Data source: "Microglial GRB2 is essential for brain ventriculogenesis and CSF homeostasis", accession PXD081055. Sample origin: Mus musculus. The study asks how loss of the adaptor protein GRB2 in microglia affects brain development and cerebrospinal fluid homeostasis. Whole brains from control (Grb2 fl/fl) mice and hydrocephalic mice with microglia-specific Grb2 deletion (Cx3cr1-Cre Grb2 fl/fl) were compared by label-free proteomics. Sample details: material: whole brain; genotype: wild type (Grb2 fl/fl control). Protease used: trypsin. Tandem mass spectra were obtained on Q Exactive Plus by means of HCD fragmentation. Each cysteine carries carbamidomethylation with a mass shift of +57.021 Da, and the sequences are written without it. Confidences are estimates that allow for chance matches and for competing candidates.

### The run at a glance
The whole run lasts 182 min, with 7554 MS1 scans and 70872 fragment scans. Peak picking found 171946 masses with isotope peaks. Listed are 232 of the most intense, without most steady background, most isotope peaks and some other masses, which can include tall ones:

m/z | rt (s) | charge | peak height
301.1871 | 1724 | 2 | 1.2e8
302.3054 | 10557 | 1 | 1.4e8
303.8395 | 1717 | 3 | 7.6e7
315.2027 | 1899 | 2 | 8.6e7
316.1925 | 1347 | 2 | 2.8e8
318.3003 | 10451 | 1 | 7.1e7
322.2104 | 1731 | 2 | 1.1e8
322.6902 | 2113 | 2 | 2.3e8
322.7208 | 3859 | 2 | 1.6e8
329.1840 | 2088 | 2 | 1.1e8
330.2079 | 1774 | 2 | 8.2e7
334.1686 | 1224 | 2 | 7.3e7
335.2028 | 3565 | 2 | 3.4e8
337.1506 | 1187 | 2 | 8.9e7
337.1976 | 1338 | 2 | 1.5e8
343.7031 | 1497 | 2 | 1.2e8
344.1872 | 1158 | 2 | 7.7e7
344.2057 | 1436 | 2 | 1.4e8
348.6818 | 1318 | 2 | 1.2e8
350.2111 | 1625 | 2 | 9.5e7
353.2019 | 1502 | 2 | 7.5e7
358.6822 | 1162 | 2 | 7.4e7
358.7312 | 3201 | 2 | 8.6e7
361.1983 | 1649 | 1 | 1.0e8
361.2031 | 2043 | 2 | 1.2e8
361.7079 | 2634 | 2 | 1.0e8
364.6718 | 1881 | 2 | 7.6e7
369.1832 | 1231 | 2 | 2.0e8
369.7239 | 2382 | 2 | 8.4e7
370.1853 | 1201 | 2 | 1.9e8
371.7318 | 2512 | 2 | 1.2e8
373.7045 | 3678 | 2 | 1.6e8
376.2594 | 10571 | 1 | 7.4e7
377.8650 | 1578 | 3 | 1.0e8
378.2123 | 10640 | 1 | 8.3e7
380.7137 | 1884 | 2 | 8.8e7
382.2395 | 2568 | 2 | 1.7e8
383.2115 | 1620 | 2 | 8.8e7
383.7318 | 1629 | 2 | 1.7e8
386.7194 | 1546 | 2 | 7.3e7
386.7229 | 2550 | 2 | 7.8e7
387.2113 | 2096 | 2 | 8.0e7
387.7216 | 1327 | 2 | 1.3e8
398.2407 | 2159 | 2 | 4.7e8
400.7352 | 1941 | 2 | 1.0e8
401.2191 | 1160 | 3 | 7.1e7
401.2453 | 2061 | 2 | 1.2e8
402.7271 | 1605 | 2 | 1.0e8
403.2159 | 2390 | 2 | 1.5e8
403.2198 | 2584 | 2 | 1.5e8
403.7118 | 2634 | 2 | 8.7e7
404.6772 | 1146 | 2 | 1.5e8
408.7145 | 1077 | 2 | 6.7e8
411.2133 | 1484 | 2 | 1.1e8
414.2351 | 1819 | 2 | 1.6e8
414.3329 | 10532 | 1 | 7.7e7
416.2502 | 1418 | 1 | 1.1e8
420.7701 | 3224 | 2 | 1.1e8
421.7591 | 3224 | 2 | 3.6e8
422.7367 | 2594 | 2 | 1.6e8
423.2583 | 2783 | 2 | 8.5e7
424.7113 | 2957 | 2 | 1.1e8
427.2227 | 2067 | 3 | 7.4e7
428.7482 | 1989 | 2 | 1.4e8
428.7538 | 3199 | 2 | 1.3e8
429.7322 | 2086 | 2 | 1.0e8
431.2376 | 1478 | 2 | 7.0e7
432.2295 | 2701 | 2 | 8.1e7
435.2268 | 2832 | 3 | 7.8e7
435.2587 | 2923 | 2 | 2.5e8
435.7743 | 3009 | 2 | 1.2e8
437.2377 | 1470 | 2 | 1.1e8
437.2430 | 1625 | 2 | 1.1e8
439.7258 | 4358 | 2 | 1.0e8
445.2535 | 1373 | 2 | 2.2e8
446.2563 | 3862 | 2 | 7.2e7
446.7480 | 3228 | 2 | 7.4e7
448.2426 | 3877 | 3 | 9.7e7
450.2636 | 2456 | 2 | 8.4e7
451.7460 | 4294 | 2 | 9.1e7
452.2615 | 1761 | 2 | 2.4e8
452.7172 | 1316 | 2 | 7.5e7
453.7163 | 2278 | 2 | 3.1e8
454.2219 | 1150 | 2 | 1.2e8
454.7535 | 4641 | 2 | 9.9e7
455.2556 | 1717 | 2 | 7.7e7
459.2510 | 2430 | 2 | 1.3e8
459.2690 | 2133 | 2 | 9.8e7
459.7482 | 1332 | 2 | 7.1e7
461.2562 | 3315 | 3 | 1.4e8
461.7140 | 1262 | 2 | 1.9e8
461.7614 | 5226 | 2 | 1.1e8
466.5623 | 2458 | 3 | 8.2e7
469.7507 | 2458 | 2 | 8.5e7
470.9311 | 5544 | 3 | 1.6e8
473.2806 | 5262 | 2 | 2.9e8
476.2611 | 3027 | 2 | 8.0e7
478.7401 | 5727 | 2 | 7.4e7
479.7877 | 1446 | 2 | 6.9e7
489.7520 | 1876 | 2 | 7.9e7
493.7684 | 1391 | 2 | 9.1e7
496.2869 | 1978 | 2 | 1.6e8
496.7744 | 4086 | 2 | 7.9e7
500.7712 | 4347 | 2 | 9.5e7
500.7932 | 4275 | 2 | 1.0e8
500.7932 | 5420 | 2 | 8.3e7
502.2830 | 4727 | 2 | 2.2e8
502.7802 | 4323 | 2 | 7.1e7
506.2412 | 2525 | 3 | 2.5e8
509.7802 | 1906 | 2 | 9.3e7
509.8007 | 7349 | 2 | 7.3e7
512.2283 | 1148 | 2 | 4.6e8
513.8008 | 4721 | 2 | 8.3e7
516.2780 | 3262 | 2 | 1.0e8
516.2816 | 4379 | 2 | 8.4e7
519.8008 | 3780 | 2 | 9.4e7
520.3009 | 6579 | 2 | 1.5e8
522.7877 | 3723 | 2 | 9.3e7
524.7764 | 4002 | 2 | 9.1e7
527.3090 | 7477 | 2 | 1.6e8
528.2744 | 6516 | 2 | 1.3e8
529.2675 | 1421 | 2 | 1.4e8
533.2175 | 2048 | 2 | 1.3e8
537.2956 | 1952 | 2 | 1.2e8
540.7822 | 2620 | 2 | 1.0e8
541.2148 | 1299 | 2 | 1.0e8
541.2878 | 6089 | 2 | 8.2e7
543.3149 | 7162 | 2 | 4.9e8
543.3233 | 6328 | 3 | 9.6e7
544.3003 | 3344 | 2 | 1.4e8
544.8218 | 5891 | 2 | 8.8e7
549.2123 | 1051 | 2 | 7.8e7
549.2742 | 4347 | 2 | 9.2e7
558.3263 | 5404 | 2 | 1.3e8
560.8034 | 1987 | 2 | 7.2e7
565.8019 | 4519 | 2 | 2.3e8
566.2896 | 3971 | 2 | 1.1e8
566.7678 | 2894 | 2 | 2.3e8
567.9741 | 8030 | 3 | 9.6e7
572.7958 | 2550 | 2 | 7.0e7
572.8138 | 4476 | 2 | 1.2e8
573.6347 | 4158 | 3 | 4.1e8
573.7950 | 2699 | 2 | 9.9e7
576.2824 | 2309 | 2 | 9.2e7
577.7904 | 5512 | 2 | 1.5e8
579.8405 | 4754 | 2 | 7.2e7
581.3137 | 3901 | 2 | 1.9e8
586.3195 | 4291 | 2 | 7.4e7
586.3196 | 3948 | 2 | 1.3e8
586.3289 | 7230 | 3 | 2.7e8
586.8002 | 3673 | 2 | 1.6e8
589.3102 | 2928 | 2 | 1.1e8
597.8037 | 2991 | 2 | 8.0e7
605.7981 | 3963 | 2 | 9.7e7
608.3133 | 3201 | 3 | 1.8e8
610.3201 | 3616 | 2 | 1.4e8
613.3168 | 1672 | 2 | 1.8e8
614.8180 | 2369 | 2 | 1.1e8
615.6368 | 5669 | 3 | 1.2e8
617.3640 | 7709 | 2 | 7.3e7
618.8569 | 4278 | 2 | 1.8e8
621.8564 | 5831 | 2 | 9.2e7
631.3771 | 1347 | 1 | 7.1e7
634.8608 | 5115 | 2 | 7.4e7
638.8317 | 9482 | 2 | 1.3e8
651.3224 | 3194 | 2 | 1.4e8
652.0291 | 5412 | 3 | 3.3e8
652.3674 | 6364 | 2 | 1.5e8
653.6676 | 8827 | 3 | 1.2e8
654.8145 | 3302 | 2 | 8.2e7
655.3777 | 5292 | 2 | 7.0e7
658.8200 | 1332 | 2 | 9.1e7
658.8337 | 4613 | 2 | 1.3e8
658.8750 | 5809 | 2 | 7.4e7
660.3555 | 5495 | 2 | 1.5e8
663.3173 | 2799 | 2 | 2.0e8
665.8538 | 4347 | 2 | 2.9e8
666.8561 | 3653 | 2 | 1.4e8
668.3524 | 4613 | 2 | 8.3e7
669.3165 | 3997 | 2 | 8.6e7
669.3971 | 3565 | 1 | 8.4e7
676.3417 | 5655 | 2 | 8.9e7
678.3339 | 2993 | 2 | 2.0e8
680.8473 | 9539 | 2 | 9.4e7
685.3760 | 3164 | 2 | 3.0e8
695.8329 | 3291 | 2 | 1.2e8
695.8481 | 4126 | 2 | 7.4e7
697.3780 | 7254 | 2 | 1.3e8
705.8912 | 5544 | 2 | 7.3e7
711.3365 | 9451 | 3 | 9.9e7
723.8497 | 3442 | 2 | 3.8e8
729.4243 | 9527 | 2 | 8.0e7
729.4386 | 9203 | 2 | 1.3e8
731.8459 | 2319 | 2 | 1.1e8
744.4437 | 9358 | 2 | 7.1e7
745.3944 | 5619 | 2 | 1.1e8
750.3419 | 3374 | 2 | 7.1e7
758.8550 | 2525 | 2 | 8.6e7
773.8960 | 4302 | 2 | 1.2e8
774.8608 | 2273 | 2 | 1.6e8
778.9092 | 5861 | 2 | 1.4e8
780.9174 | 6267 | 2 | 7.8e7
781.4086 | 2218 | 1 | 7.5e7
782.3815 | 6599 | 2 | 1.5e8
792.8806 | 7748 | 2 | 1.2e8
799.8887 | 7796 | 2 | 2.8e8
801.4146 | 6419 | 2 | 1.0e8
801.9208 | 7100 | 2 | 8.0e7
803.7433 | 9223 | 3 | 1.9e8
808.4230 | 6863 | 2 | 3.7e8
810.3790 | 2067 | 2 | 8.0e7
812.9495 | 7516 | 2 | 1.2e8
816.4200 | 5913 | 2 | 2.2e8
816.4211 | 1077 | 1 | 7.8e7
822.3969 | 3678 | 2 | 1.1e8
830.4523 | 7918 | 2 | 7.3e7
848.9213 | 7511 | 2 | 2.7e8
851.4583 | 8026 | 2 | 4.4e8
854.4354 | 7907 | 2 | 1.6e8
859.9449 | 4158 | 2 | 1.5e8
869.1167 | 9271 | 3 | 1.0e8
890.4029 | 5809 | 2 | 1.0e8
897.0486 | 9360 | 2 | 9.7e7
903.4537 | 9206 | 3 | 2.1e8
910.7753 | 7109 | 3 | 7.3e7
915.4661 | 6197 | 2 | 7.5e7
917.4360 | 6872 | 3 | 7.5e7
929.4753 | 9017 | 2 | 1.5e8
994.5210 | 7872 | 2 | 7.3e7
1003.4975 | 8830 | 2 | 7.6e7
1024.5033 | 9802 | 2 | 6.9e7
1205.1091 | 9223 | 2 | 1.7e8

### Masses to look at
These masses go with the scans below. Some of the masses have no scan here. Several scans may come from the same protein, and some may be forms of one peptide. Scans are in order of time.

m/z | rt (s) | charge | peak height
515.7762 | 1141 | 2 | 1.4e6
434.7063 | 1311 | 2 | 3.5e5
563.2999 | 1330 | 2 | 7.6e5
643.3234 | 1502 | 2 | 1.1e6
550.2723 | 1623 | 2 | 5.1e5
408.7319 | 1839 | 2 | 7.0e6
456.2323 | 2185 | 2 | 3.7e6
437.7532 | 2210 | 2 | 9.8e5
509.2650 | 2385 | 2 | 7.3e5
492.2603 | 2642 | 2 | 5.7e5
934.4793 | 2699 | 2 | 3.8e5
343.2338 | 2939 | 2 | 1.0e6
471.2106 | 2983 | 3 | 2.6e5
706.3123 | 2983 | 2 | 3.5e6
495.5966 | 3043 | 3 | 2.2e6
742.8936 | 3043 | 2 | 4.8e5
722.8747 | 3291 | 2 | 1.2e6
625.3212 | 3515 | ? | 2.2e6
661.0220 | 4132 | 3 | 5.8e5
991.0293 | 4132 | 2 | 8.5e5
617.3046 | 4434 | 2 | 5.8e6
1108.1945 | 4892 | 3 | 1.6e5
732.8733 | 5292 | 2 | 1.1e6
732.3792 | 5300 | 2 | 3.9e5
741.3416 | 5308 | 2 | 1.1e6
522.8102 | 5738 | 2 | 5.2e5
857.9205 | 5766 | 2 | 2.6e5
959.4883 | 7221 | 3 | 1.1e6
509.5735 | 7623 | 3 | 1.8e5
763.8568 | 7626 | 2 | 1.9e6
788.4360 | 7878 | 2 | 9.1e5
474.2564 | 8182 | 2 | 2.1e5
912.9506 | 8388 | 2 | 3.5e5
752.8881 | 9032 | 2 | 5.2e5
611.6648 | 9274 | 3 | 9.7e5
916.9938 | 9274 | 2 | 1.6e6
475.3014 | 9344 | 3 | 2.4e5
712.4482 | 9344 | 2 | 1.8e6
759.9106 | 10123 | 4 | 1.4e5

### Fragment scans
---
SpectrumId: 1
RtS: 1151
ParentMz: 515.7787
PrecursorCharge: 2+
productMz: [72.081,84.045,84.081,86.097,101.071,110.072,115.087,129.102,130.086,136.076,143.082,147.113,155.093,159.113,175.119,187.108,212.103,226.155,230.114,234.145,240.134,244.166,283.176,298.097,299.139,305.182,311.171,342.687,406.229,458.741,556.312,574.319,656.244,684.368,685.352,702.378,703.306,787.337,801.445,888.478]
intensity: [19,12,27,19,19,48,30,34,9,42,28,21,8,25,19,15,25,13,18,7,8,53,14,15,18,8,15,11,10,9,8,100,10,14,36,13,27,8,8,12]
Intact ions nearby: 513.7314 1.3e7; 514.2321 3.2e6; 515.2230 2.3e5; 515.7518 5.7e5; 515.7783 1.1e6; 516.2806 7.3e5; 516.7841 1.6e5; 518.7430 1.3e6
Identified fragments: 574.319 [y6]; 685.352 [y7-NH3]; 129.102 [y1-H2O]; 115.087 [a2]; 143.082 [b2]; 84.081 [immonium K-NH3]; 159.113 [int(SV-CO)]; 212.103 [b3-H2O]; 147.113 [y1]; 72.081 [immonium V]; 101.071 [immonium Q]; 230.114 [b3]; 187.108 [int(SV)]; 311.171 [b4-H2O]; 684.368 [y7-H2O]; 702.378 [y7]; 84.045 [immonium Q-NH3]; 888.478 [y9]; 342.687 [y7-H2O^2]; 406.229 [y4]; 130.086 [y1-NH3]; 305.182 [y3]; 801.445 [y8]; 556.312 [y6-H2O]; 234.145 [y2]
Interpretation: AASVQPATASK
ID confidence: 0.99
From: Protein piccolo (Pclo, Q9QYX7)

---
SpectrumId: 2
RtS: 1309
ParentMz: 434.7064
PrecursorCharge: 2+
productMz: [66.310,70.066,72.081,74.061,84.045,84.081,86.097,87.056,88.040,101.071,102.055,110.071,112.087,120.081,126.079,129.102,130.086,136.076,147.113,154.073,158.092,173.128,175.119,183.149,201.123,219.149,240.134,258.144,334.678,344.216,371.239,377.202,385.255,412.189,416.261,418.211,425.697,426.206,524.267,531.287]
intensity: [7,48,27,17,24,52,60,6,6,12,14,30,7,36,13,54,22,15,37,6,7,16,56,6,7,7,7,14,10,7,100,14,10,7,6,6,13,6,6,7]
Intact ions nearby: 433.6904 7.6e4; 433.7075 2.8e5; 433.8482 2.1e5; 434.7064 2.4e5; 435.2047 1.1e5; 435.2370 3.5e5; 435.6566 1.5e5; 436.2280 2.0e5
Identified fragments: 129.102 [y1-H2O]; 84.081 [immonium K-NH3]; 147.113 [y1]; 120.081 [immonium F]; 84.045 [immonium E-H2O]; 130.086 [y1-NH3]; 74.061 [immonium T]; 377.202 [y3]; 258.144 [y2-H2O]; 102.055 [immonium E]; 425.697 [prec-H2O^2]; 101.071 [a1]; 88.040 [immonium D]; 524.267 [y4]
Interpretation: QDTFTEK
ID confidence: 0.95
From: Intermembrane lipid transfer protein VPS13A (Vps13a, Q5H8C4)

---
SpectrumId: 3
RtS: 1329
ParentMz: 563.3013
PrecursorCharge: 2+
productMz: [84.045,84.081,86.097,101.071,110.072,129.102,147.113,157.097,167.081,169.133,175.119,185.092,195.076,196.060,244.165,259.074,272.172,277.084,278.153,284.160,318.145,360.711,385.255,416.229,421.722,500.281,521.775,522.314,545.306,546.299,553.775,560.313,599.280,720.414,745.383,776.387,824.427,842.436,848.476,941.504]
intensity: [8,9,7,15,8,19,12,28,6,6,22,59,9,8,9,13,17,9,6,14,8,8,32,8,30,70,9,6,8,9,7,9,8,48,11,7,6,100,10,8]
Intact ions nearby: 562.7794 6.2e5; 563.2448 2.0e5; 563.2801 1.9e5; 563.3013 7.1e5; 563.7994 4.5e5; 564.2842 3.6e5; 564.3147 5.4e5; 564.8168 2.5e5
Identified fragments: 842.436 [y8]; 185.092 [b2]; 421.722 [y8^2]; 157.097 [a2]; 129.102 [y1-H2O]; 101.071 [immonium Q]; 284.160 [b3]; 147.113 [y1]; 745.383 [y7]; 84.081 [immonium K-NH3]; 244.165 [y2]; 941.504 [y9]; 599.280 [int(PSQQAS)]; 84.045 [immonium Q-NH3]; 824.427 [y8-H2O]; 167.081 [b2-H2O]
Interpretation: SPVPSQQASPK
ID confidence: 0.99
From: Protein piccolo (Pclo, Q9QYX7)

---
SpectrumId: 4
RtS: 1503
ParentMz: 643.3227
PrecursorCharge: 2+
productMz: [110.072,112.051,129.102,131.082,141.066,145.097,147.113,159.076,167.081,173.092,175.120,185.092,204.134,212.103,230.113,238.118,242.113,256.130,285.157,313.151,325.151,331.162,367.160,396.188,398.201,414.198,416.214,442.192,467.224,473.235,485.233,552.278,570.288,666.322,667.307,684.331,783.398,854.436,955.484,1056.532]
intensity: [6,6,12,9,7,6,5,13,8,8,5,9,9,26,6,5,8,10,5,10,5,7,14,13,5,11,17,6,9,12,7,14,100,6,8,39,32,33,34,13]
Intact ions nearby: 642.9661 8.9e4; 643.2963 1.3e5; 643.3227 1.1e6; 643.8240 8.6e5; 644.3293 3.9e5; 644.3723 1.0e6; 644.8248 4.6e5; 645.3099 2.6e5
Identified fragments: 570.288 [y6]; 684.331 [y7]; 955.484 [y10]; 854.436 [y9]; 783.398 [y8]; 212.103 [b3-H2O]; 416.214 [y4]; 367.160 [int(PGPD)]; 552.278 [y6-H2O]; 159.076 [b2]; 1056.532 [y11]; 473.235 [y5]; 129.102 [y1-H2O]; 414.198 [b5-H2O]; 313.151 [b4-H2O]; 204.134 [y2]; 131.082 [a2]; 173.092 [int(AT)]; 667.307 [y7-NH3]; 331.162 [b4]; 141.066 [b2-H2O]; 485.233 [b6-H2O]; 145.097 [int(AT-CO)]; 666.322 [y7-H2O]; 230.113 [b3]; 285.157 [int(AVN)]; 398.201 [y4-H2O]; 147.113 [y1]
Interpretation: ASATTAVNPGPDGK
ID confidence: 0.99
From: Beta-crystallin B1 (Crybb1, Q9WVJ5)

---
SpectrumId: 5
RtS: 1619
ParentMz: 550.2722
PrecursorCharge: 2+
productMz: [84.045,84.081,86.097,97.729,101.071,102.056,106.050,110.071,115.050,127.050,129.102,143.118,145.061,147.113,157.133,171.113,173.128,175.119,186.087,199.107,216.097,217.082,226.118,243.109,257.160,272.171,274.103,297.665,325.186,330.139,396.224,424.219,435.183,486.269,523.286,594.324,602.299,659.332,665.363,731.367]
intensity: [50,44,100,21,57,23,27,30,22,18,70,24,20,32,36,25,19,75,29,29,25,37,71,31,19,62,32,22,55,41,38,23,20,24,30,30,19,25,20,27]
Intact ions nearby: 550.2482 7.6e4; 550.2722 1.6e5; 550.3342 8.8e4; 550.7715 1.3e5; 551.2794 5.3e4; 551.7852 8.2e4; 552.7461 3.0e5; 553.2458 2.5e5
Identified fragments: 101.071 [immonium Q]; 325.186 [int(PQV)]; 84.045 [immonium Q-NH3]; 330.139 [y4-H2O]; 396.224 [a4]; 217.082 [y2-NH3]; 274.103 [y3-NH3]; 243.109 [int(GGQ)]; 594.324 [b6]; 523.286 [b5]; 199.107 [b2]; 106.050 [y1]; 171.113 [a2]; 216.097 [y2-H2O]; 424.219 [b4]; 435.183 [y5]; 665.363 [b7]
Interpretation: PTPQVAASGGQS
ID confidence: 0.99
From: Serine/threonine-protein phosphatase 2A 56 kDa regulatory subunit beta isoform (Ppp2r5b, Q6PD28)

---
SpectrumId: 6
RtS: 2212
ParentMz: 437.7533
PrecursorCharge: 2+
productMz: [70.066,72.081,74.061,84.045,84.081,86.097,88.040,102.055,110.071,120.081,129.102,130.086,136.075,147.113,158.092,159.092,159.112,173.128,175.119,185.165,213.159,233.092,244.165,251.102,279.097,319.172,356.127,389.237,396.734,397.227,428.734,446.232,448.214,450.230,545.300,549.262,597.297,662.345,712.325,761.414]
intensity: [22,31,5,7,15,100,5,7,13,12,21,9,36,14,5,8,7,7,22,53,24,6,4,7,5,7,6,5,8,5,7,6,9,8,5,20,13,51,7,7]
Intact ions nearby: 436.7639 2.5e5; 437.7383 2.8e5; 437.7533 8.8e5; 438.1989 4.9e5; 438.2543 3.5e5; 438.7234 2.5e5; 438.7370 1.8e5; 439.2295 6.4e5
Identified fragments: 86.097 [immonium L/I]; 185.165 [a2]; 662.345 [y6]; 72.081 [immonium V]; 213.159 [b2]; 175.119 [y1]; 549.262 [y5]; 448.214 [y4]; 761.414 [y7]; 158.092 [y1-NH3]; 74.061 [immonium T]; 88.040 [immonium D]
Interpretation: IVITDTGR
ID confidence: 0.65
Next best: LVLTASDR (prob. 0.20)
More than one sequence is compatible with the scan.

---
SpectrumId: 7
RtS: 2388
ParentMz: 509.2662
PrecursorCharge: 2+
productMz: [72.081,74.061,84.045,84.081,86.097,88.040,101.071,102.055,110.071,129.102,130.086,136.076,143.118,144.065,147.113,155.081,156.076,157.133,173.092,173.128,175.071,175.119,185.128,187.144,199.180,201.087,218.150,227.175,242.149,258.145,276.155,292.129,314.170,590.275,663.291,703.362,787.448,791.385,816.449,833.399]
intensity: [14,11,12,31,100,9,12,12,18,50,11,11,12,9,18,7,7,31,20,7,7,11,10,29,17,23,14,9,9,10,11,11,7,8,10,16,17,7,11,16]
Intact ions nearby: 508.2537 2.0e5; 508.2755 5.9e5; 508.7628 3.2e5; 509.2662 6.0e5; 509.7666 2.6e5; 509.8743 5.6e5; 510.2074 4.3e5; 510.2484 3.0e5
Identified fragments: 86.097 [immonium L/I]; 129.102 [y1-H2O]; 84.081 [immonium K-NH3]; 157.133 [a2]; 147.113 [y1]; 833.399 [y8]; 102.055 [immonium E]; 84.045 [immonium E-H2O]; 276.155 [y2]; 130.086 [y1-NH3]; 663.291 [y6]; 185.128 [b2]; 258.145 [y2-H2O]; 242.149 [b3]; 88.040 [immonium D]
Interpretation: ALGLDSANEK
ID confidence: 0.99
From: Peptidyl-prolyl cis-trans isomerase FKBP5 (Fkbp5, Q64378)

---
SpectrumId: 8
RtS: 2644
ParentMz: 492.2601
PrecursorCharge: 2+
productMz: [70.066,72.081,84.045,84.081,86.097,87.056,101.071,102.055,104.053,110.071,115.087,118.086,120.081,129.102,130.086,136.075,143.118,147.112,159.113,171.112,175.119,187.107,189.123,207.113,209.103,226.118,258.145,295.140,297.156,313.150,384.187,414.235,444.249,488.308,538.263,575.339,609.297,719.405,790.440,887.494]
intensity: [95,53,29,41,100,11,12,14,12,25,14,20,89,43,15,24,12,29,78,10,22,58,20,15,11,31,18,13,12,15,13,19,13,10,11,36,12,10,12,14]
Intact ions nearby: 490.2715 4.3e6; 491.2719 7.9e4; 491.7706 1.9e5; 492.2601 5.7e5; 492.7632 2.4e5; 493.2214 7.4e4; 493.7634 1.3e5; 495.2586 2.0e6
Identified fragments: 70.066 [immonium P]; 159.113 [a2]; 187.107 [b2]; 72.081 [immonium V]; 84.045 [immonium Q-NH3]; 189.123 [y2]; 118.086 [y1]; 414.235 [y4]; 258.145 [b3]; 313.150 [int(PTN)]; 384.187 [int(APTN)]; 295.140 [int(PTN-H2O)]; 297.156 [int(PQA)]; 101.071 [immonium Q]; 609.297 [int(PTNPQA)]; 87.056 [immonium N]; 538.263 [int(PTNPQ)]; 171.112 [y2-H2O]
Interpretation: SVAPTNPQAV
ID confidence: 0.99
From: Large ribosomal subunit protein bL9m (Mrpl9, Q99N94)

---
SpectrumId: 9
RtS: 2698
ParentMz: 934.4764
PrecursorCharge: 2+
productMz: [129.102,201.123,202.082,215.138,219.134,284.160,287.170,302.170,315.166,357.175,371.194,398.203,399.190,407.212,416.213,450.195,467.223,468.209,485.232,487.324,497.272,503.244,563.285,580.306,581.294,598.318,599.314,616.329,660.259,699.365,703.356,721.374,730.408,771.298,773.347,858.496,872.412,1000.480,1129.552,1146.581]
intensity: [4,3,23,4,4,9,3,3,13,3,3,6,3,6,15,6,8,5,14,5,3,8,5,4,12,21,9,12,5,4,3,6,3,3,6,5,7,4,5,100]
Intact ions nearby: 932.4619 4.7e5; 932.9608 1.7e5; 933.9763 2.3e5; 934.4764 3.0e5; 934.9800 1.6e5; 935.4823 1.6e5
Identified fragments: nothing assigned
Interpretation: unknown

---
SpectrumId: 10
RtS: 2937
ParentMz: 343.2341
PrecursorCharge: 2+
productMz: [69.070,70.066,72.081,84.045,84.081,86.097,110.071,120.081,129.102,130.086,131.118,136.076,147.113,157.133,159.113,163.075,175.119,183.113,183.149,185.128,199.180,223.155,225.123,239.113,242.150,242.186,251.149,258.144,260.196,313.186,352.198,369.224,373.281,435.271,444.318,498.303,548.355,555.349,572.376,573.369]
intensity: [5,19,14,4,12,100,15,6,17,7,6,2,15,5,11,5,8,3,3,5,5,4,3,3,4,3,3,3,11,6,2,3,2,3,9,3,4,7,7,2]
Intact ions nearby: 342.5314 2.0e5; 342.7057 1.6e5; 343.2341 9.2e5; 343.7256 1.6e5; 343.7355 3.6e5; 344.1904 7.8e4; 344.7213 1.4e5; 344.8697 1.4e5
Identified fragments: 86.097 [immonium L/I]; 129.102 [y1-H2O]; 147.113 [y1]; 84.081 [immonium K-NH3]; 260.196 [y2]; 444.318 [y4]; 130.086 [y1-NH3]; 555.349 [y6-NH3]; 572.376 [y6]; 313.186 [b4]; 185.128 [int(AL)]; 157.133 [int(AL-CO)]; 242.150 [b3]; 242.186 [y2-H2O]; 373.281 [y3]
Interpretation: LGAALLK
ID confidence: 0.98
From: Ubiquitin conjugation factor E4 A (Ube4a, E9Q735)

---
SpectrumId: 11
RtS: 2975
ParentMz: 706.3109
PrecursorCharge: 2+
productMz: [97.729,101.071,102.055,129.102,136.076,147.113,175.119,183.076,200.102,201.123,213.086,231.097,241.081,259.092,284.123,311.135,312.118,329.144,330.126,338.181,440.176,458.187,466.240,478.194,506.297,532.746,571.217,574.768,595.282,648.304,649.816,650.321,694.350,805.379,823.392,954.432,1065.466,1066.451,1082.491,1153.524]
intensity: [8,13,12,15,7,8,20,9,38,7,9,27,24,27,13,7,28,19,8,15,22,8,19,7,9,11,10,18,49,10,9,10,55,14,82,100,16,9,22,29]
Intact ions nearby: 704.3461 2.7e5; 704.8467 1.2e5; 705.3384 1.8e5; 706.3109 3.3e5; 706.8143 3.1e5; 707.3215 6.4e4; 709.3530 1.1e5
Identified fragments: 954.432 [y7]; 823.392 [y6]; 694.350 [y5]; 595.282 [y4]; 200.102 [int(AQ)]; 1153.524 [y9]; 312.118 [b3-H2O]; 259.092 [b2]; 231.097 [a2]; 241.081 [b2-H2O]; 440.176 [b4-H2O]; 1082.491 [y8]; 175.119 [y1]; 466.240 [y3]; 329.144 [int(EAQ)]; 1065.466 [y8-NH3]; 338.181 [y2]; 805.379 [y6-H2O]; 101.071 [immonium Q]; 102.055 [a1]; 532.746 [y8-H2O^2]; 571.217 [b5-H2O]; 330.126 [b3]; 458.187 [b4]; 311.135 [int(EAQ-H2O)]; 136.076 [immonium Y]
Interpretation: EEAQMEVEQYR
ID confidence: 0.99
From: V-type proton ATPase subunit G 2 (Atp6v1g2, Q9WTT4)

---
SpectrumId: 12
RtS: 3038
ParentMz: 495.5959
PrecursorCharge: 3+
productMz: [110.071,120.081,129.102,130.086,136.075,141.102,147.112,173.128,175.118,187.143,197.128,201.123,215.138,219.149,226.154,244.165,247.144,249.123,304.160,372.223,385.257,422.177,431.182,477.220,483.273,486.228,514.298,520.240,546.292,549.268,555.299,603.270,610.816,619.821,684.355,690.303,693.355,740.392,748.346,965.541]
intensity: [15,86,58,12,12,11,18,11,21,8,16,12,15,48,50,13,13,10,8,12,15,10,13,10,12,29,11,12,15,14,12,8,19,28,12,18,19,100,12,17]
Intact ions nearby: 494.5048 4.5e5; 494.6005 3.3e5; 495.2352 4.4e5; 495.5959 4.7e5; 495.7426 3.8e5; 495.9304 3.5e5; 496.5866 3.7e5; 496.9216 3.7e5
Identified fragments: 740.392 [y6]; 120.081 [immonium F]; 226.154 [int(PK)]; 219.149 [a2]; 619.821 [y11^2]; 175.118 [y1]; 693.355 [y12^2]; 610.816 [y11-H2O^2]; 965.541 [y8]; 546.292 [y10-H2O^2]; 385.257 [y3]; 247.144 [b2]; 520.240 [b5]; 483.273 [y8^2]; 684.355 [y12-H2O^2]; 555.299 [y10^2]; 514.298 [y4]
Interpretation: VFEGSPKPEEPLR
ID confidence: 0.99
From: Neutral cholesterol ester hydrolase 1 (Nceh1, Q8BLF1)

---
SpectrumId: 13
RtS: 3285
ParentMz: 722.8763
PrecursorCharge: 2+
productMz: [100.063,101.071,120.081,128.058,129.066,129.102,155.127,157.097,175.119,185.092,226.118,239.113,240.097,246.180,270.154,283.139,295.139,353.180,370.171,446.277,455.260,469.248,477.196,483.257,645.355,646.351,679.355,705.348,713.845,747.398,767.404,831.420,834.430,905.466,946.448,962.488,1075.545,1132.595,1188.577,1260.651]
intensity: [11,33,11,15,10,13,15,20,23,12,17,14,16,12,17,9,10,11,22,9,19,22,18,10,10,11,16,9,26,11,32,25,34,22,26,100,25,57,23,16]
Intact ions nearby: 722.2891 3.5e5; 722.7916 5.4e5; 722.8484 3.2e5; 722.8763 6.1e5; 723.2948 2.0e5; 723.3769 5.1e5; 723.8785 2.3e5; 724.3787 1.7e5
Identified fragments: 962.488 [y10]; 1132.595 [y12]; 834.430 [y8]; 101.071 [immonium Q]; 175.119 [y1]; 905.466 [y9]; 370.171 [b4]; 157.097 [a2]; 455.260 [a5]; 226.118 [int(PQ)]; 679.355 [y14^2]; 1260.651 [y13]; 185.092 [b2]; 646.351 [y6]; 747.398 [y7]; 129.066 [int(GA)]; 483.257 [b5]; 295.139 [b3-H2O]; 283.139 [int(PQG)]
Interpretation: SPQGLGASTAEISAR
ID confidence: 0.99
From: Receptor-type tyrosine-protein phosphatase delta (Ptprd, Q64487)

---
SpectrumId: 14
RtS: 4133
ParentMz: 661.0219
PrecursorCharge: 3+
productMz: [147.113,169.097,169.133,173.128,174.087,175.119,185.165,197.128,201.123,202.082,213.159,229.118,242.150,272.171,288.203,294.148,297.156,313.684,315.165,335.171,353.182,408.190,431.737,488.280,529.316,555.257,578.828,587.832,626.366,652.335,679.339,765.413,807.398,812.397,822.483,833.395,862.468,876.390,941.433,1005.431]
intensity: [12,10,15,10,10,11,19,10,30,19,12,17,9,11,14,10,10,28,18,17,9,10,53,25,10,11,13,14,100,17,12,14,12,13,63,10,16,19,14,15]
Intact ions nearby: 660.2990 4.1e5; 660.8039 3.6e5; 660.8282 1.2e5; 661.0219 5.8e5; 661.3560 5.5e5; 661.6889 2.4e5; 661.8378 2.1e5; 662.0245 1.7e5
Identified fragments: 626.366 [y6]; 822.483 [y8]; 313.684 [y6^2]; 587.832 [y12^2]; 578.828 [y12-H2O^2]; 807.398 [b10]; 272.171 [y2]; 175.119 [y1]; 353.182 [int(PGPT)]
Interpretation: GAPSTGPAPAPGPTPVPASVPR
ID confidence: 0.90
From: Beta-crystallin B1 (Crybb1, Q9WVJ5)

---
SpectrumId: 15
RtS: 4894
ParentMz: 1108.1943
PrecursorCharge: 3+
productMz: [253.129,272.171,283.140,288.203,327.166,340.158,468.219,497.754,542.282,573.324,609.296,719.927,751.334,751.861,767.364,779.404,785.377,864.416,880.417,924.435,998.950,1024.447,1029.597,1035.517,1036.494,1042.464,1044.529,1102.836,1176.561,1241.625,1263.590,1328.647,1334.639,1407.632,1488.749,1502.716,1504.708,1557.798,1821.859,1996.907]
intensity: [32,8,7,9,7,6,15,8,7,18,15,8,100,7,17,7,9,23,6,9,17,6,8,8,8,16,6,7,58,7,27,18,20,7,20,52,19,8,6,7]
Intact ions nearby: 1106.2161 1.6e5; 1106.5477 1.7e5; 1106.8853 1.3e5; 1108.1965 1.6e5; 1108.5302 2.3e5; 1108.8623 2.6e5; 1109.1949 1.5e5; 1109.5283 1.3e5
Identified fragments: 751.334 [y7]; 1176.561 [y11]; 1502.716 [y15]; 253.129 [y2]; 1263.590 [y12]; 864.416 [y8]; 1334.639 [y13]; 767.364 [b9-H2O]; 1042.464 [b11]; 468.219 [y4]; 609.296 [b7-H2O]; 785.377 [b9]; 327.166 [int(PAAS)]; 751.861 [y15^2]; 283.140 [int(GPQ)]; 1407.632 [b15-H2O]; 1024.447 [b11-H2O]; 340.158 [y3]
Interpretation: GSPGSIQGTPCPGTQLGPQPAASPSQLPADQSPH
ID confidence: 0.90
From: Rho GTPase-activating protein 44 (Arhgap44, Q5SSM3)

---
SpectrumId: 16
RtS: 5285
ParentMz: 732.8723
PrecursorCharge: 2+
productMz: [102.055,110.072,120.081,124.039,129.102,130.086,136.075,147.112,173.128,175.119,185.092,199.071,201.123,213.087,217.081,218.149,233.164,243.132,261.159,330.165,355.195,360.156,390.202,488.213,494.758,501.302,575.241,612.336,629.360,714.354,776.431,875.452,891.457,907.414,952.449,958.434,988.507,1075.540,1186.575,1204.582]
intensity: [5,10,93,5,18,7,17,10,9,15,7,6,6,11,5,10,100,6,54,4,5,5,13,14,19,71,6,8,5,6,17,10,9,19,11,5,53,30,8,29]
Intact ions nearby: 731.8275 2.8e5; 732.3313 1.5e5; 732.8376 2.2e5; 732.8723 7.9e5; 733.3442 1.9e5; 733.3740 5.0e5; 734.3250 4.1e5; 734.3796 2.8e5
Identified fragments: 233.164 [a2]; 120.081 [immonium F]; 501.302 [y5]; 261.159 [b2]; 988.507 [y9]; 1075.540 [y10]; 1204.582 [y11]; 494.758 [y9^2]; 129.102 [y1-H2O]; 776.431 [y7]; 488.213 [int(PDFQ)]; 390.202 [b3]; 213.087 [int(PD)]; 218.149 [y2]; 147.112 [y1]; 891.457 [y8]; 612.336 [y6-NH3]; 1186.575 [y11-H2O]; 185.092 [int(SP)]; 130.086 [y1-NH3]; 201.123 [y2-NH3]; 199.071 [int(ES-H2O)]; 243.132 [int(LE)]; 102.055 [immonium E]; 217.081 [int(ES)]; 360.156 [int(PDF)]; 355.195 [int(PSVA)]; 629.360 [y6]; 330.165 [int(LES)]
Interpretation: FLESPDFQPSVAK
ID confidence: 0.99
From: Serine/threonine-protein phosphatase 2A 56 kDa regulatory subunit beta isoform (Ppp2r5b, Q6PD28)

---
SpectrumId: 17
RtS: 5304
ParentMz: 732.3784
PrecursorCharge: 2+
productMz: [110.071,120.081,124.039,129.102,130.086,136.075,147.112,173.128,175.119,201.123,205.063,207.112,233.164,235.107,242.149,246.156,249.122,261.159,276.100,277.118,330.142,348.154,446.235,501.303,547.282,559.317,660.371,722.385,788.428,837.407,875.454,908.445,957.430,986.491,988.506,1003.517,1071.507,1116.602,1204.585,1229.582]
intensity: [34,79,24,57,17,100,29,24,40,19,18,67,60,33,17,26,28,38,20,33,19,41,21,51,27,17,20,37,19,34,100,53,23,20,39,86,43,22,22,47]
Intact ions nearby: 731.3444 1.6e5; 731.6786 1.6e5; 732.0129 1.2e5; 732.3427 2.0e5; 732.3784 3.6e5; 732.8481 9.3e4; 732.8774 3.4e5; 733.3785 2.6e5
Identified fragments: 875.454 [y8]; 1003.517 [y9]; 120.081 [immonium F]; 348.154 [b3]; 175.119 [y1]; 277.118 [b2]; 249.122 [a2]; 547.282 [y5]; 246.156 [y2]; 1116.602 [y10]; 446.235 [y4]; 660.371 [y6]; 986.491 [y9-NH3]; 330.142 [b3-H2O]; 788.428 [y7]
Interpretation: EFAIQSQITEAAR
ID confidence: 0.99
From: FERM domain-containing protein 4A (Frmd4a, Q8BIE6)

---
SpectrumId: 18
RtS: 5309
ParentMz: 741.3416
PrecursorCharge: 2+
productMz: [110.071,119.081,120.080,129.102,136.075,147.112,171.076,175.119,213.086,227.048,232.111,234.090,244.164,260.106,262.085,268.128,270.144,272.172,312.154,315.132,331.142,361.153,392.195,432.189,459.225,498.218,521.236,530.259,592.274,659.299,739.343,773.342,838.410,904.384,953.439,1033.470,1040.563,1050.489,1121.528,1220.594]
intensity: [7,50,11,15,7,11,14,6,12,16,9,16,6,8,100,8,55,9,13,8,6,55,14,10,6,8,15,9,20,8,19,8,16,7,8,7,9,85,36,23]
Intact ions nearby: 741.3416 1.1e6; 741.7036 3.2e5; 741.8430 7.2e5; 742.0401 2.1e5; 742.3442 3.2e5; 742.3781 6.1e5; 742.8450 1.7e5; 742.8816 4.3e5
Identified fragments: 262.085 [b2]; 1050.489 [y9]; 361.153 [b3]; 1121.528 [y10]; 1220.594 [y11]; 592.274 [y5]; 739.343 [y6]; 234.090 [a2]; 838.410 [y7]; 521.236 [y4]; 129.102 [y1-H2O]; 392.195 [y3]; 312.154 [int(PDV)]; 213.086 [int(PD)]; 120.080 [immonium F]; 147.112 [y1]; 432.189 [b4]; 232.111 [int(CV-CO)]; 530.259 [int(PDVFA)]; 659.299 [int(PDVFAE)]; 953.439 [y8]; 260.106 [int(CV)]; 1033.470 [y9-NH3]; 459.225 [int(PDVF)]; 331.142 [int(CVA)]
Interpretation: TCVAPDVFAENMK
ID confidence: 0.99
From: Hydroxymethylglutaryl-CoA synthase, cytoplasmic (Hmgcs1, Q8JZK9)

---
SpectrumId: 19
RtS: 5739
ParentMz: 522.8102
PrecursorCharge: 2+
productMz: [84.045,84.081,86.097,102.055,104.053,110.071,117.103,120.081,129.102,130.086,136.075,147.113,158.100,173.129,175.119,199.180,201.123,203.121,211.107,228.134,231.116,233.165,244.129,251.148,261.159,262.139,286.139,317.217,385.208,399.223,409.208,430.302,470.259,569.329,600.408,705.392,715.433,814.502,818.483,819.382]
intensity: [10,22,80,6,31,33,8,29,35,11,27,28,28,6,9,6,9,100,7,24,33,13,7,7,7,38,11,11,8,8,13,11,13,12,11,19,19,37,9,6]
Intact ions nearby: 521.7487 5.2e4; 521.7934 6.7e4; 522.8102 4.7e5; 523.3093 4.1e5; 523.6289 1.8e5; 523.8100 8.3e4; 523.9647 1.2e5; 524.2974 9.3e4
Identified fragments: 203.121 [a2]; 86.097 [immonium L/I]; 814.502 [y8]; 129.102 [y1-H2O]; 231.116 [b2]; 104.053 [immonium M]; 147.113 [y1]; 84.081 [immonium K-NH3]; 715.433 [y7]; 130.086 [y1-NH3]; 286.139 [int(VDA)]; 600.408 [y6]; 430.302 [y4]; 317.217 [y3]; 385.208 [int(VVDA)]; 399.223 [int(DAVL)]
Interpretation: MVVDAVLAVK
ID confidence: 0.99
From: T-complex protein 1 subunit alpha (Tcp1, P11983)

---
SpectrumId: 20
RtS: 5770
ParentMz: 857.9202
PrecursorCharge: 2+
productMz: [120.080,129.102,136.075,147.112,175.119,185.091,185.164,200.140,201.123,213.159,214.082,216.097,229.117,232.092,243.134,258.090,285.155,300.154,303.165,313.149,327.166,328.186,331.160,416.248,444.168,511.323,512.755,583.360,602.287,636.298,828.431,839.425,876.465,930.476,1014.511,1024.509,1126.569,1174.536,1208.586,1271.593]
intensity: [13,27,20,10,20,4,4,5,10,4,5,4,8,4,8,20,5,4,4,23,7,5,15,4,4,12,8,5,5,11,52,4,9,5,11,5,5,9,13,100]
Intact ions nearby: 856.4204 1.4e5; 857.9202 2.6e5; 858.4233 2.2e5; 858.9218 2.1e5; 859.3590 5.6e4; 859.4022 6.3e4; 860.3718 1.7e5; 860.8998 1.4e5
Identified fragments: 1271.593 [y12]; 828.431 [y9]; 313.149 [b4-H2O]; 175.119 [y1]; 258.090 [int(PC)]; 331.160 [b4]; 636.298 [y12^2]; 1014.511 [y10]; 1174.536 [y11]; 214.082 [b3-H2O]; 285.155 [int(AAAA)]; 303.165 [a4]; 444.168 [int(PCW)]; 213.159 [int(VL)]; 232.092 [b3]; 185.164 [int(VL-CO)]
Interpretation: SGSVLPCWPNSAAAAAR
ID confidence: 0.90
From: T-box brain protein 1 (Tbr1, Q64336)

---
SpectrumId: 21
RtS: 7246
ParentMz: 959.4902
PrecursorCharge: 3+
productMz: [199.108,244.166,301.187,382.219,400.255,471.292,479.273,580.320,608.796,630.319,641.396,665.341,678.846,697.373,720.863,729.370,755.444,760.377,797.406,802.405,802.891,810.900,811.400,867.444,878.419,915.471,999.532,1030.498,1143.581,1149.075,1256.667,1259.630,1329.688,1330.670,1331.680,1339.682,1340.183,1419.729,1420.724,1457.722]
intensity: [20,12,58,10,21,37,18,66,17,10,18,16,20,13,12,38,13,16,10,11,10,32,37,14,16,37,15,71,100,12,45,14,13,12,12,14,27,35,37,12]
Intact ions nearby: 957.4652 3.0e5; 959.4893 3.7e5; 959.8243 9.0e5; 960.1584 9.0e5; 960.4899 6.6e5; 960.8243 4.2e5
Identified fragments: 1143.581 [y11]; 1030.498 [y10]; 580.320 [b5]; 301.187 [y3]; 1256.667 [y12]; 729.370 [b13^2]; 471.292 [y5]; 1420.724 [y13 13C]; 915.471 [y9]; 811.400 [b14^2 13C]; 1419.729 [y13]; 810.900 [b14^2]; 1340.183 [y24^2 13C]; 400.255 [y4]; 199.108 [b2]; 479.273 [int(PPQR)]; 641.396 [y7]; 608.796 [b11^2]; 665.341 [b12^2]; 999.532 [b9]; 1339.682 [y24^2]; 867.444 [b15^2]; 755.444 [y8]; 1330.670 [y24-H2O^2]; 720.863 [b13-NH3^2]; 1149.075 [y21^2]; 244.166 [y2]; 1457.722 [b13]; 382.219 [int(PQR)]
Interpretation: TPPQRPPPQGCLQYILDCNGIAVGPK
ID confidence: 0.99
From: Isoform IIb of Synapsin-2 (Syn2, Q64332-2)

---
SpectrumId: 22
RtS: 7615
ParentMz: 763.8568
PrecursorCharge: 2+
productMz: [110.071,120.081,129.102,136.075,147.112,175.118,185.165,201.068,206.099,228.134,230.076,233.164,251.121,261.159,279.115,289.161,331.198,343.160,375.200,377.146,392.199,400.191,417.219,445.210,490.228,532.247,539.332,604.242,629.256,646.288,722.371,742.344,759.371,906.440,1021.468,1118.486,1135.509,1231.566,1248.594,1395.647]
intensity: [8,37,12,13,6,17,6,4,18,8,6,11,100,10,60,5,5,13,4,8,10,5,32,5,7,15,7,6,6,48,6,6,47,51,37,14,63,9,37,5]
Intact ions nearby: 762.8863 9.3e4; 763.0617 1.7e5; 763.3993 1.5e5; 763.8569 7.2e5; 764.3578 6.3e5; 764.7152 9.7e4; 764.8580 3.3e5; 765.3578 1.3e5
Identified fragments: 251.121 [a2]; 1135.509 [y9]; 279.115 [b2]; 906.440 [y7]; 646.288 [y5]; 759.371 [y6]; 1248.594 [y10]; 1021.468 [y8]; 120.081 [immonium F]; 417.219 [y3]; 175.118 [y1]; 532.247 [y4]; 1118.486 [y9-NH3]; 343.160 [int(LND)]; 233.164 [int(FL-CO)]; 392.199 [b3]; 261.159 [int(FL)]; 1231.566 [y10-NH3]; 228.134 [int(LN)]; 377.146 [int(NDF)]; 490.228 [int(FLND)]; 629.256 [y5-NH3]; 230.076 [int(ND)]; 742.344 [y6-NH3]; 604.242 [b5-NH3]; 445.210 [y7-NH3^2]; 289.161 [y2]; 400.191 [y3-NH3]; 375.200 [int(FLN)]
Interpretation: MFLNDFLNDQNR
ID confidence: 0.99
From: Hydroxymethylglutaryl-CoA synthase, cytoplasmic (Hmgcs1, Q8JZK9)

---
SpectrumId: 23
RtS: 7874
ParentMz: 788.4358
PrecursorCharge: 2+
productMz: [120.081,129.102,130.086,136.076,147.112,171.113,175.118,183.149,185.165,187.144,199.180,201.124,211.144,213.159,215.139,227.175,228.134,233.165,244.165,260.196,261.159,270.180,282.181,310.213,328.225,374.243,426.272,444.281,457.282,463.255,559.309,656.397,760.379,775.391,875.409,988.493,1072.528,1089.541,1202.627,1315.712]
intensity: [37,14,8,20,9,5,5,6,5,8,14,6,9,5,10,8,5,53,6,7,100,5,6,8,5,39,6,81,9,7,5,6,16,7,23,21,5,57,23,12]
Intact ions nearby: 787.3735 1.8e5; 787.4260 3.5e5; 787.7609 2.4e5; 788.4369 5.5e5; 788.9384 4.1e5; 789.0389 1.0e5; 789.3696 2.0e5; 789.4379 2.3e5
Identified fragments: 261.159 [b2]; 444.281 [y4]; 1089.541 [y10]; 233.165 [a2]; 374.243 [b3]; 120.081 [immonium F]; 1202.627 [y11]; 875.409 [y8]; 988.493 [y9]; 760.379 [y7]; 199.180 [int(LI-CO)]; 129.102 [y1-H2O]; 1315.712 [y12]; 215.139 [int(IT)]; 147.112 [y1]; 130.086 [y1-NH3]; 187.144 [int(IT-CO)]; 227.175 [int(LI)]; 310.213 [int(LIT-H2O)]; 260.196 [y2]; 201.124 [int(SL)]; 426.272 [y4-H2O]; 328.225 [int(LIT)]; 559.309 [y5]
Interpretation: IFLITLDNSDPSLK
ID confidence: 0.99
From: Ubiquitin conjugation factor E4 A (Ube4a, E9Q735)

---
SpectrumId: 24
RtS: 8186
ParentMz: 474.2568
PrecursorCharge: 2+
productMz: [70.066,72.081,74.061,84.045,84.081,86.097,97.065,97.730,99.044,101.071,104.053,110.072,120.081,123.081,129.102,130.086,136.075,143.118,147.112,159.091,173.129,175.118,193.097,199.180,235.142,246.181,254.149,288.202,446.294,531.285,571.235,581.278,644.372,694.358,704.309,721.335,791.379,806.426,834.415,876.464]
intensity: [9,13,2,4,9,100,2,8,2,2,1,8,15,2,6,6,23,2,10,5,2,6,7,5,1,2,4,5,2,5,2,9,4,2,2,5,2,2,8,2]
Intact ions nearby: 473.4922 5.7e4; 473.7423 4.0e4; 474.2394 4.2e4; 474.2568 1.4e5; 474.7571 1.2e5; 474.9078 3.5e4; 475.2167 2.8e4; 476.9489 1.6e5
Identified fragments: nothing assigned
Interpretation: no confident match

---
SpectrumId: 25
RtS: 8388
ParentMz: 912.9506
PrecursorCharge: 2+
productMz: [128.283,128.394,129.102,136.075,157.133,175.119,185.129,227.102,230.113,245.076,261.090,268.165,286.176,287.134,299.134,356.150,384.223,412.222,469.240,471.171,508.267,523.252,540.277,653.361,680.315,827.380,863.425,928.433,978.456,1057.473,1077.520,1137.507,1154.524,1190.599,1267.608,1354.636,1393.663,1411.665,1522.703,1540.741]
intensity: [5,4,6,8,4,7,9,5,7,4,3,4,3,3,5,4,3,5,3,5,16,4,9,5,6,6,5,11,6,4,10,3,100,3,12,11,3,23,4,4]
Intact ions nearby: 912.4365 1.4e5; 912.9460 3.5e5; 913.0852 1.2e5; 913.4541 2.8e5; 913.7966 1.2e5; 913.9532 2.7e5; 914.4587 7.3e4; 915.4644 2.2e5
Identified fragments: 1154.524 [y9]; 1411.665 [y12]; 508.267 [y3]; 1267.608 [y10]; 1354.636 [y11]; 928.433 [y7]; 540.277 [b6-H2O]; 185.129 [b2]; 230.113 [int(TQ)]; 175.119 [y1]; 680.315 [y5]; 827.380 [y6]; 653.361 [b7-H2O]; 227.102 [int(PE)]; 157.133 [a2]; 1057.473 [y8]; 268.165 [b3-H2O]; 1522.703 [y13-NH3]; 287.134 [int(TQG)]; 1137.507 [y9-NH3]; 286.176 [b3]; 1393.663 [y12-H2O]
Interpretation: IATQGSLPETFGDFWR
ID confidence: 0.99
From: Receptor-type tyrosine-protein phosphatase delta (Ptprd, Q64487)

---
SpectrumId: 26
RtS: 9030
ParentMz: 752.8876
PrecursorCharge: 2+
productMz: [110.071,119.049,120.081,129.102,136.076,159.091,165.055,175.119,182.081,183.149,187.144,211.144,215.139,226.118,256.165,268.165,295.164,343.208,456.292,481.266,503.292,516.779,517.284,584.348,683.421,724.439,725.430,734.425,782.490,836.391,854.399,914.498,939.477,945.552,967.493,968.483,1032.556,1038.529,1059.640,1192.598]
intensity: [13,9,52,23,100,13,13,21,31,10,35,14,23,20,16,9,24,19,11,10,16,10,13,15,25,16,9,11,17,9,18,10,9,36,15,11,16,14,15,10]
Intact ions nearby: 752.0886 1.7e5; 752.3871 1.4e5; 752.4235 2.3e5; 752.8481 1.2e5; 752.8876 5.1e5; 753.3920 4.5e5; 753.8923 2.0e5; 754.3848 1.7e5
Identified fragments: 136.076 [immonium Y]; 120.081 [immonium F]; 187.144 [int(TL-CO)]; 182.081 [y1]; 295.164 [y2]; 129.102 [a2]; 215.139 [int(TL)]; 854.399 [b9]; 256.165 [b3]; 967.493 [b10]; 1038.529 [b11]; 1192.598 [b13-H2O]; 836.391 [b9-H2O]
Interpretation: VGVFSYGSGLAATLY
ID confidence: 0.90
From: Hydroxymethylglutaryl-CoA synthase, cytoplasmic (Hmgcs1, Q8JZK9)

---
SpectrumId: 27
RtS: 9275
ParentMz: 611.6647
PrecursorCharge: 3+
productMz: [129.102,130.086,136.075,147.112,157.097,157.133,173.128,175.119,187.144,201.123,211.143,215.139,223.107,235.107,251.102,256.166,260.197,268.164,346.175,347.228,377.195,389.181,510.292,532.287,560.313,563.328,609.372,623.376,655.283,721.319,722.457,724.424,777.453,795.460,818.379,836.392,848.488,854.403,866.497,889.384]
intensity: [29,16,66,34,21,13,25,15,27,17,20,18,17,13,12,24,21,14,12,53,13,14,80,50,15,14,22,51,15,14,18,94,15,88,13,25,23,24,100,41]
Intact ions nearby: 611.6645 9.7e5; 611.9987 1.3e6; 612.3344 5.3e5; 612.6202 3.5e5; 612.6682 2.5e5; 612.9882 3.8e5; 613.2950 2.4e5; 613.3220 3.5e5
Compared with scan 26, the neutral mass is about 328.21 Da heavier. The peaks in common include that scan's b3 and b9. Shifted by that mass: that scan's y1 to 510.292 (y4 here), y2 to 623.376 (y5 here).
Identified fragments: 866.497 [y8]; 724.424 [y6]; 795.460 [y7]; 510.292 [y4]; 136.075 [immonium Y]; 347.228 [y3]; 623.376 [y5]; 147.112 [y1]; 129.102 [a2]; 187.144 [int(TL-CO)]; 836.392 [b9-H2O]; 173.128 [int(SL-CO)]; 256.166 [b3]; 854.403 [b9]; 848.488 [y8-H2O]; 157.097 [b2]; 260.197 [y2]; 215.139 [int(TL)]; 223.107 [int(SY-CO)]; 201.123 [int(SL)]; 130.086 [y1-NH3]; 777.453 [y7-H2O]; 235.107 [int(FS)]; 251.102 [int(SY)]
Interpretation: VGVFSYGSGLAATLYSLK
ID confidence: 0.99
From: Hydroxymethylglutaryl-CoA synthase, cytoplasmic (Hmgcs1, Q8JZK9)

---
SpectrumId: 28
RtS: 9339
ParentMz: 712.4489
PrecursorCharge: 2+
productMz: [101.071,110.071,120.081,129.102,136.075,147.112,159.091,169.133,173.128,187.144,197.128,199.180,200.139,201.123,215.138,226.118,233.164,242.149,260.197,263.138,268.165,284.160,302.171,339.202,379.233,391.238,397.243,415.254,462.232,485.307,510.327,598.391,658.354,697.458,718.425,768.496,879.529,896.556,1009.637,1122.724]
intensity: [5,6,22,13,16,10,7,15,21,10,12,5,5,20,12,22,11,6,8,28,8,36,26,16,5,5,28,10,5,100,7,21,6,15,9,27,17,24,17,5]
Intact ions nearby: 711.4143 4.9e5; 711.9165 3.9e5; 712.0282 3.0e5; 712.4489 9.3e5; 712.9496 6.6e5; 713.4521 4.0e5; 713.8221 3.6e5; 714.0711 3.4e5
Identified fragments: 485.307 [y4]; 284.160 [b3-H2O]; 397.243 [b4-H2O]; 768.496 [y7]; 302.171 [b3]; 896.556 [y8]; 226.118 [int(PQ)]; 173.128 [a2]; 598.391 [y5]; 201.123 [b2]; 1009.637 [y9]; 879.529 [y8-NH3]; 339.202 [int(LPQ)]; 697.458 [y6]; 129.102 [y1-H2O]; 215.138 [int(LT)]; 197.128 [int(LT-H2O)]; 415.254 [b4]; 187.144 [int(LT-CO)]; 147.112 [y1]; 260.197 [y2]; 510.327 [b5-H2O]; 242.149 [int(LQ)]; 101.071 [immonium Q]; 1122.724 [y10]
Interpretation: SLTLLQAVLPQIK
ID confidence: 0.99
From: Rho GTPase-activating protein 44 (Arhgap44, Q5SSM3)

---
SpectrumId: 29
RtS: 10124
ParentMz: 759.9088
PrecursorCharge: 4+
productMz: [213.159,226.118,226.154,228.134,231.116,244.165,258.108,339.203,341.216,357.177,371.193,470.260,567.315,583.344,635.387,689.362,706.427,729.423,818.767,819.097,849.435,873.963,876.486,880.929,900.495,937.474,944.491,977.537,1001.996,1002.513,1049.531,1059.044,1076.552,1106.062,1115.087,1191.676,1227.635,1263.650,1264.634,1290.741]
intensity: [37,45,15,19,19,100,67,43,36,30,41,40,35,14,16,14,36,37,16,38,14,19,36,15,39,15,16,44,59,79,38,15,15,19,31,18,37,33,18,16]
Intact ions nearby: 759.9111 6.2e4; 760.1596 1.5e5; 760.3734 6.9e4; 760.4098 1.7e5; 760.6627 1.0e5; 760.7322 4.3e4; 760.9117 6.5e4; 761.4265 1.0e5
Identified fragments: 244.165 [y2]; 258.108 [int(DAA)]; 1001.996 [y19^2]; 339.203 [int(IPQ)]; 371.193 [int(QEI)]; 470.260 [b4]; 1049.531 [y20-H2O^2]; 213.159 [b2]; 1227.635 [y23^2]; 341.216 [b3]; 567.315 [int(PQLLD)]; 1115.087 [y21^2]; 357.177 [int(VQE)]; 1106.062 [y21-H2O^2]; 1264.634 [y11]; 944.491 [y18^2]; 226.154 [y2-H2O]; 583.344 [b5]; 689.362 [y12^2]
Interpretation: IVQEIPQLLDAAASPLIAEQEVLEALPK, carrying a calcium ion in place of two protons (+37.947 Da) at an undetermined site
ID confidence: 0.40
From: Neutral cholesterol ester hydrolase 1 (Nceh1, Q8BLF1), if the peptide is right

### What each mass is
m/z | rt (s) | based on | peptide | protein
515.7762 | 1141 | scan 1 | AASVQPATASK | Pclo
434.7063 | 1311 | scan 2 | QDTFTEK | Vps13a
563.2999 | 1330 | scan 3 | SPVPSQQASPK | Pclo
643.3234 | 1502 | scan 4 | ASATTAVNPGPDGK | Crybb1
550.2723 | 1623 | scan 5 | PTPQVAASGGQS | Ppp2r5b
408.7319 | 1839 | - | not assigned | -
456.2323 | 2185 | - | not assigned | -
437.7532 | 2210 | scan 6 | IVITDTGR (uncertain) | -
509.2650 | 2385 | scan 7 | ALGLDSANEK | Fkbp5
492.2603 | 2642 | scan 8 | SVAPTNPQAV | Mrpl9
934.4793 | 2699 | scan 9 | not assigned | -
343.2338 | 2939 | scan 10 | LGAALLK | Ube4a
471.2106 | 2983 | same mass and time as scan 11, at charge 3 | EEAQMEVEQYR | Atp6v1g2
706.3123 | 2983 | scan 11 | EEAQMEVEQYR | Atp6v1g2
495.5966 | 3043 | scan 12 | VFEGSPKPEEPLR | Nceh1
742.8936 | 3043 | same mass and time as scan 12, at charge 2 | VFEGSPKPEEPLR | Nceh1
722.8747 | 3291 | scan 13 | SPQGLGASTAEISAR | Ptprd
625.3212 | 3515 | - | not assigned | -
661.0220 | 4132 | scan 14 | GAPSTGPAPAPGPTPVPASVPR | Crybb1
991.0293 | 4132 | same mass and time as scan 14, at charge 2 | GAPSTGPAPAPGPTPVPASVPR | Crybb1
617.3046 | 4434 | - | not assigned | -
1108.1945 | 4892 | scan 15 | GSPGSIQGTPCPGTQLGPQPAASPSQLPADQSPH | Arhgap44
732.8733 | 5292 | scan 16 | FLESPDFQPSVAK | Ppp2r5b
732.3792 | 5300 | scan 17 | EFAIQSQITEAAR | Frmd4a
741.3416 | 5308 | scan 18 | TCVAPDVFAENMK | Hmgcs1
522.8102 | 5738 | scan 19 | MVVDAVLAVK | Tcp1
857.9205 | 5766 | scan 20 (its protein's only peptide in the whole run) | SGSVLPCWPNSAAAAAR | Tbr1 (rests on one peptide)
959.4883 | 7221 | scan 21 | TPPQRPPPQGCLQYILDCNGIAVGPK | Syn2
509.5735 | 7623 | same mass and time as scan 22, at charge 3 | MFLNDFLNDQNR | Hmgcs1
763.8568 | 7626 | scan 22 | MFLNDFLNDQNR | Hmgcs1
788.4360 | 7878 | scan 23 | IFLITLDNSDPSLK | Ube4a
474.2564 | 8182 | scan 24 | not assigned | -
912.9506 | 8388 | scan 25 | IATQGSLPETFGDFWR | Ptprd
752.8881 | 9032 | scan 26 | VGVFSYGSGLAATLY | Hmgcs1
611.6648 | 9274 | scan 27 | VGVFSYGSGLAATLYSLK | Hmgcs1
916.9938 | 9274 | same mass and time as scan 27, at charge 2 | VGVFSYGSGLAATLYSLK | Hmgcs1
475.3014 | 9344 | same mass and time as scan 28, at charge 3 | SLTLLQAVLPQIK | Arhgap44
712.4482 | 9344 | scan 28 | SLTLLQAVLPQIK | Arhgap44
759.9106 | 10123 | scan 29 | IVQEIPQLLDAAASPLIAEQEVLEALPK plus a calcium ion in place of two protons (+37.947 Da), site not determined (only a guess) | Nceh1, if the peptide is right

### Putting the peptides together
- Scans 1 and 3: 2 peptides of Protein piccolo (Pclo, Q9QYX7). These scans cover residues 606-627 of its 5068 residues.
- Scans 4 and 14: 2 peptides of Beta-crystallin B1 (Crybb1, Q9WVJ5). These scans cover residues 7-20 and 23-44 of its 250 residues.
- Scans 5 and 16: 2 peptides of Serine/threonine-protein phosphatase 2A 56 kDa regulatory subunit beta isoform (Ppp2r5b, Q6PD28). These scans cover residues 175-187 and 486-497 of its 497 residues.
- Scans 10 and 23: 2 peptides of Ubiquitin conjugation factor E4 A (Ube4a, E9Q735). These scans cover residues 91-104 and 438-444 of its 1028 residues.
- Scans 13 and 25: 2 peptides of Receptor-type tyrosine-protein phosphatase delta (Ptprd, Q64487). These scans cover residues 589-603 and 1426-1441 of its 1912 residues.
- Scans 15 and 28: 2 peptides of Rho GTPase-activating protein 44 (Arhgap44, Q5SSM3). These scans cover residues 229-241 and 605-638 of its 814 residues.
- Scans 18, 22, 26 and 27: 4 peptides of Hydroxymethylglutaryl-CoA synthase, cytoplasmic (Hmgcs1, Q8JZK9). These scans cover residues 278-289, 370-387 and 416-428 of its 520 residues.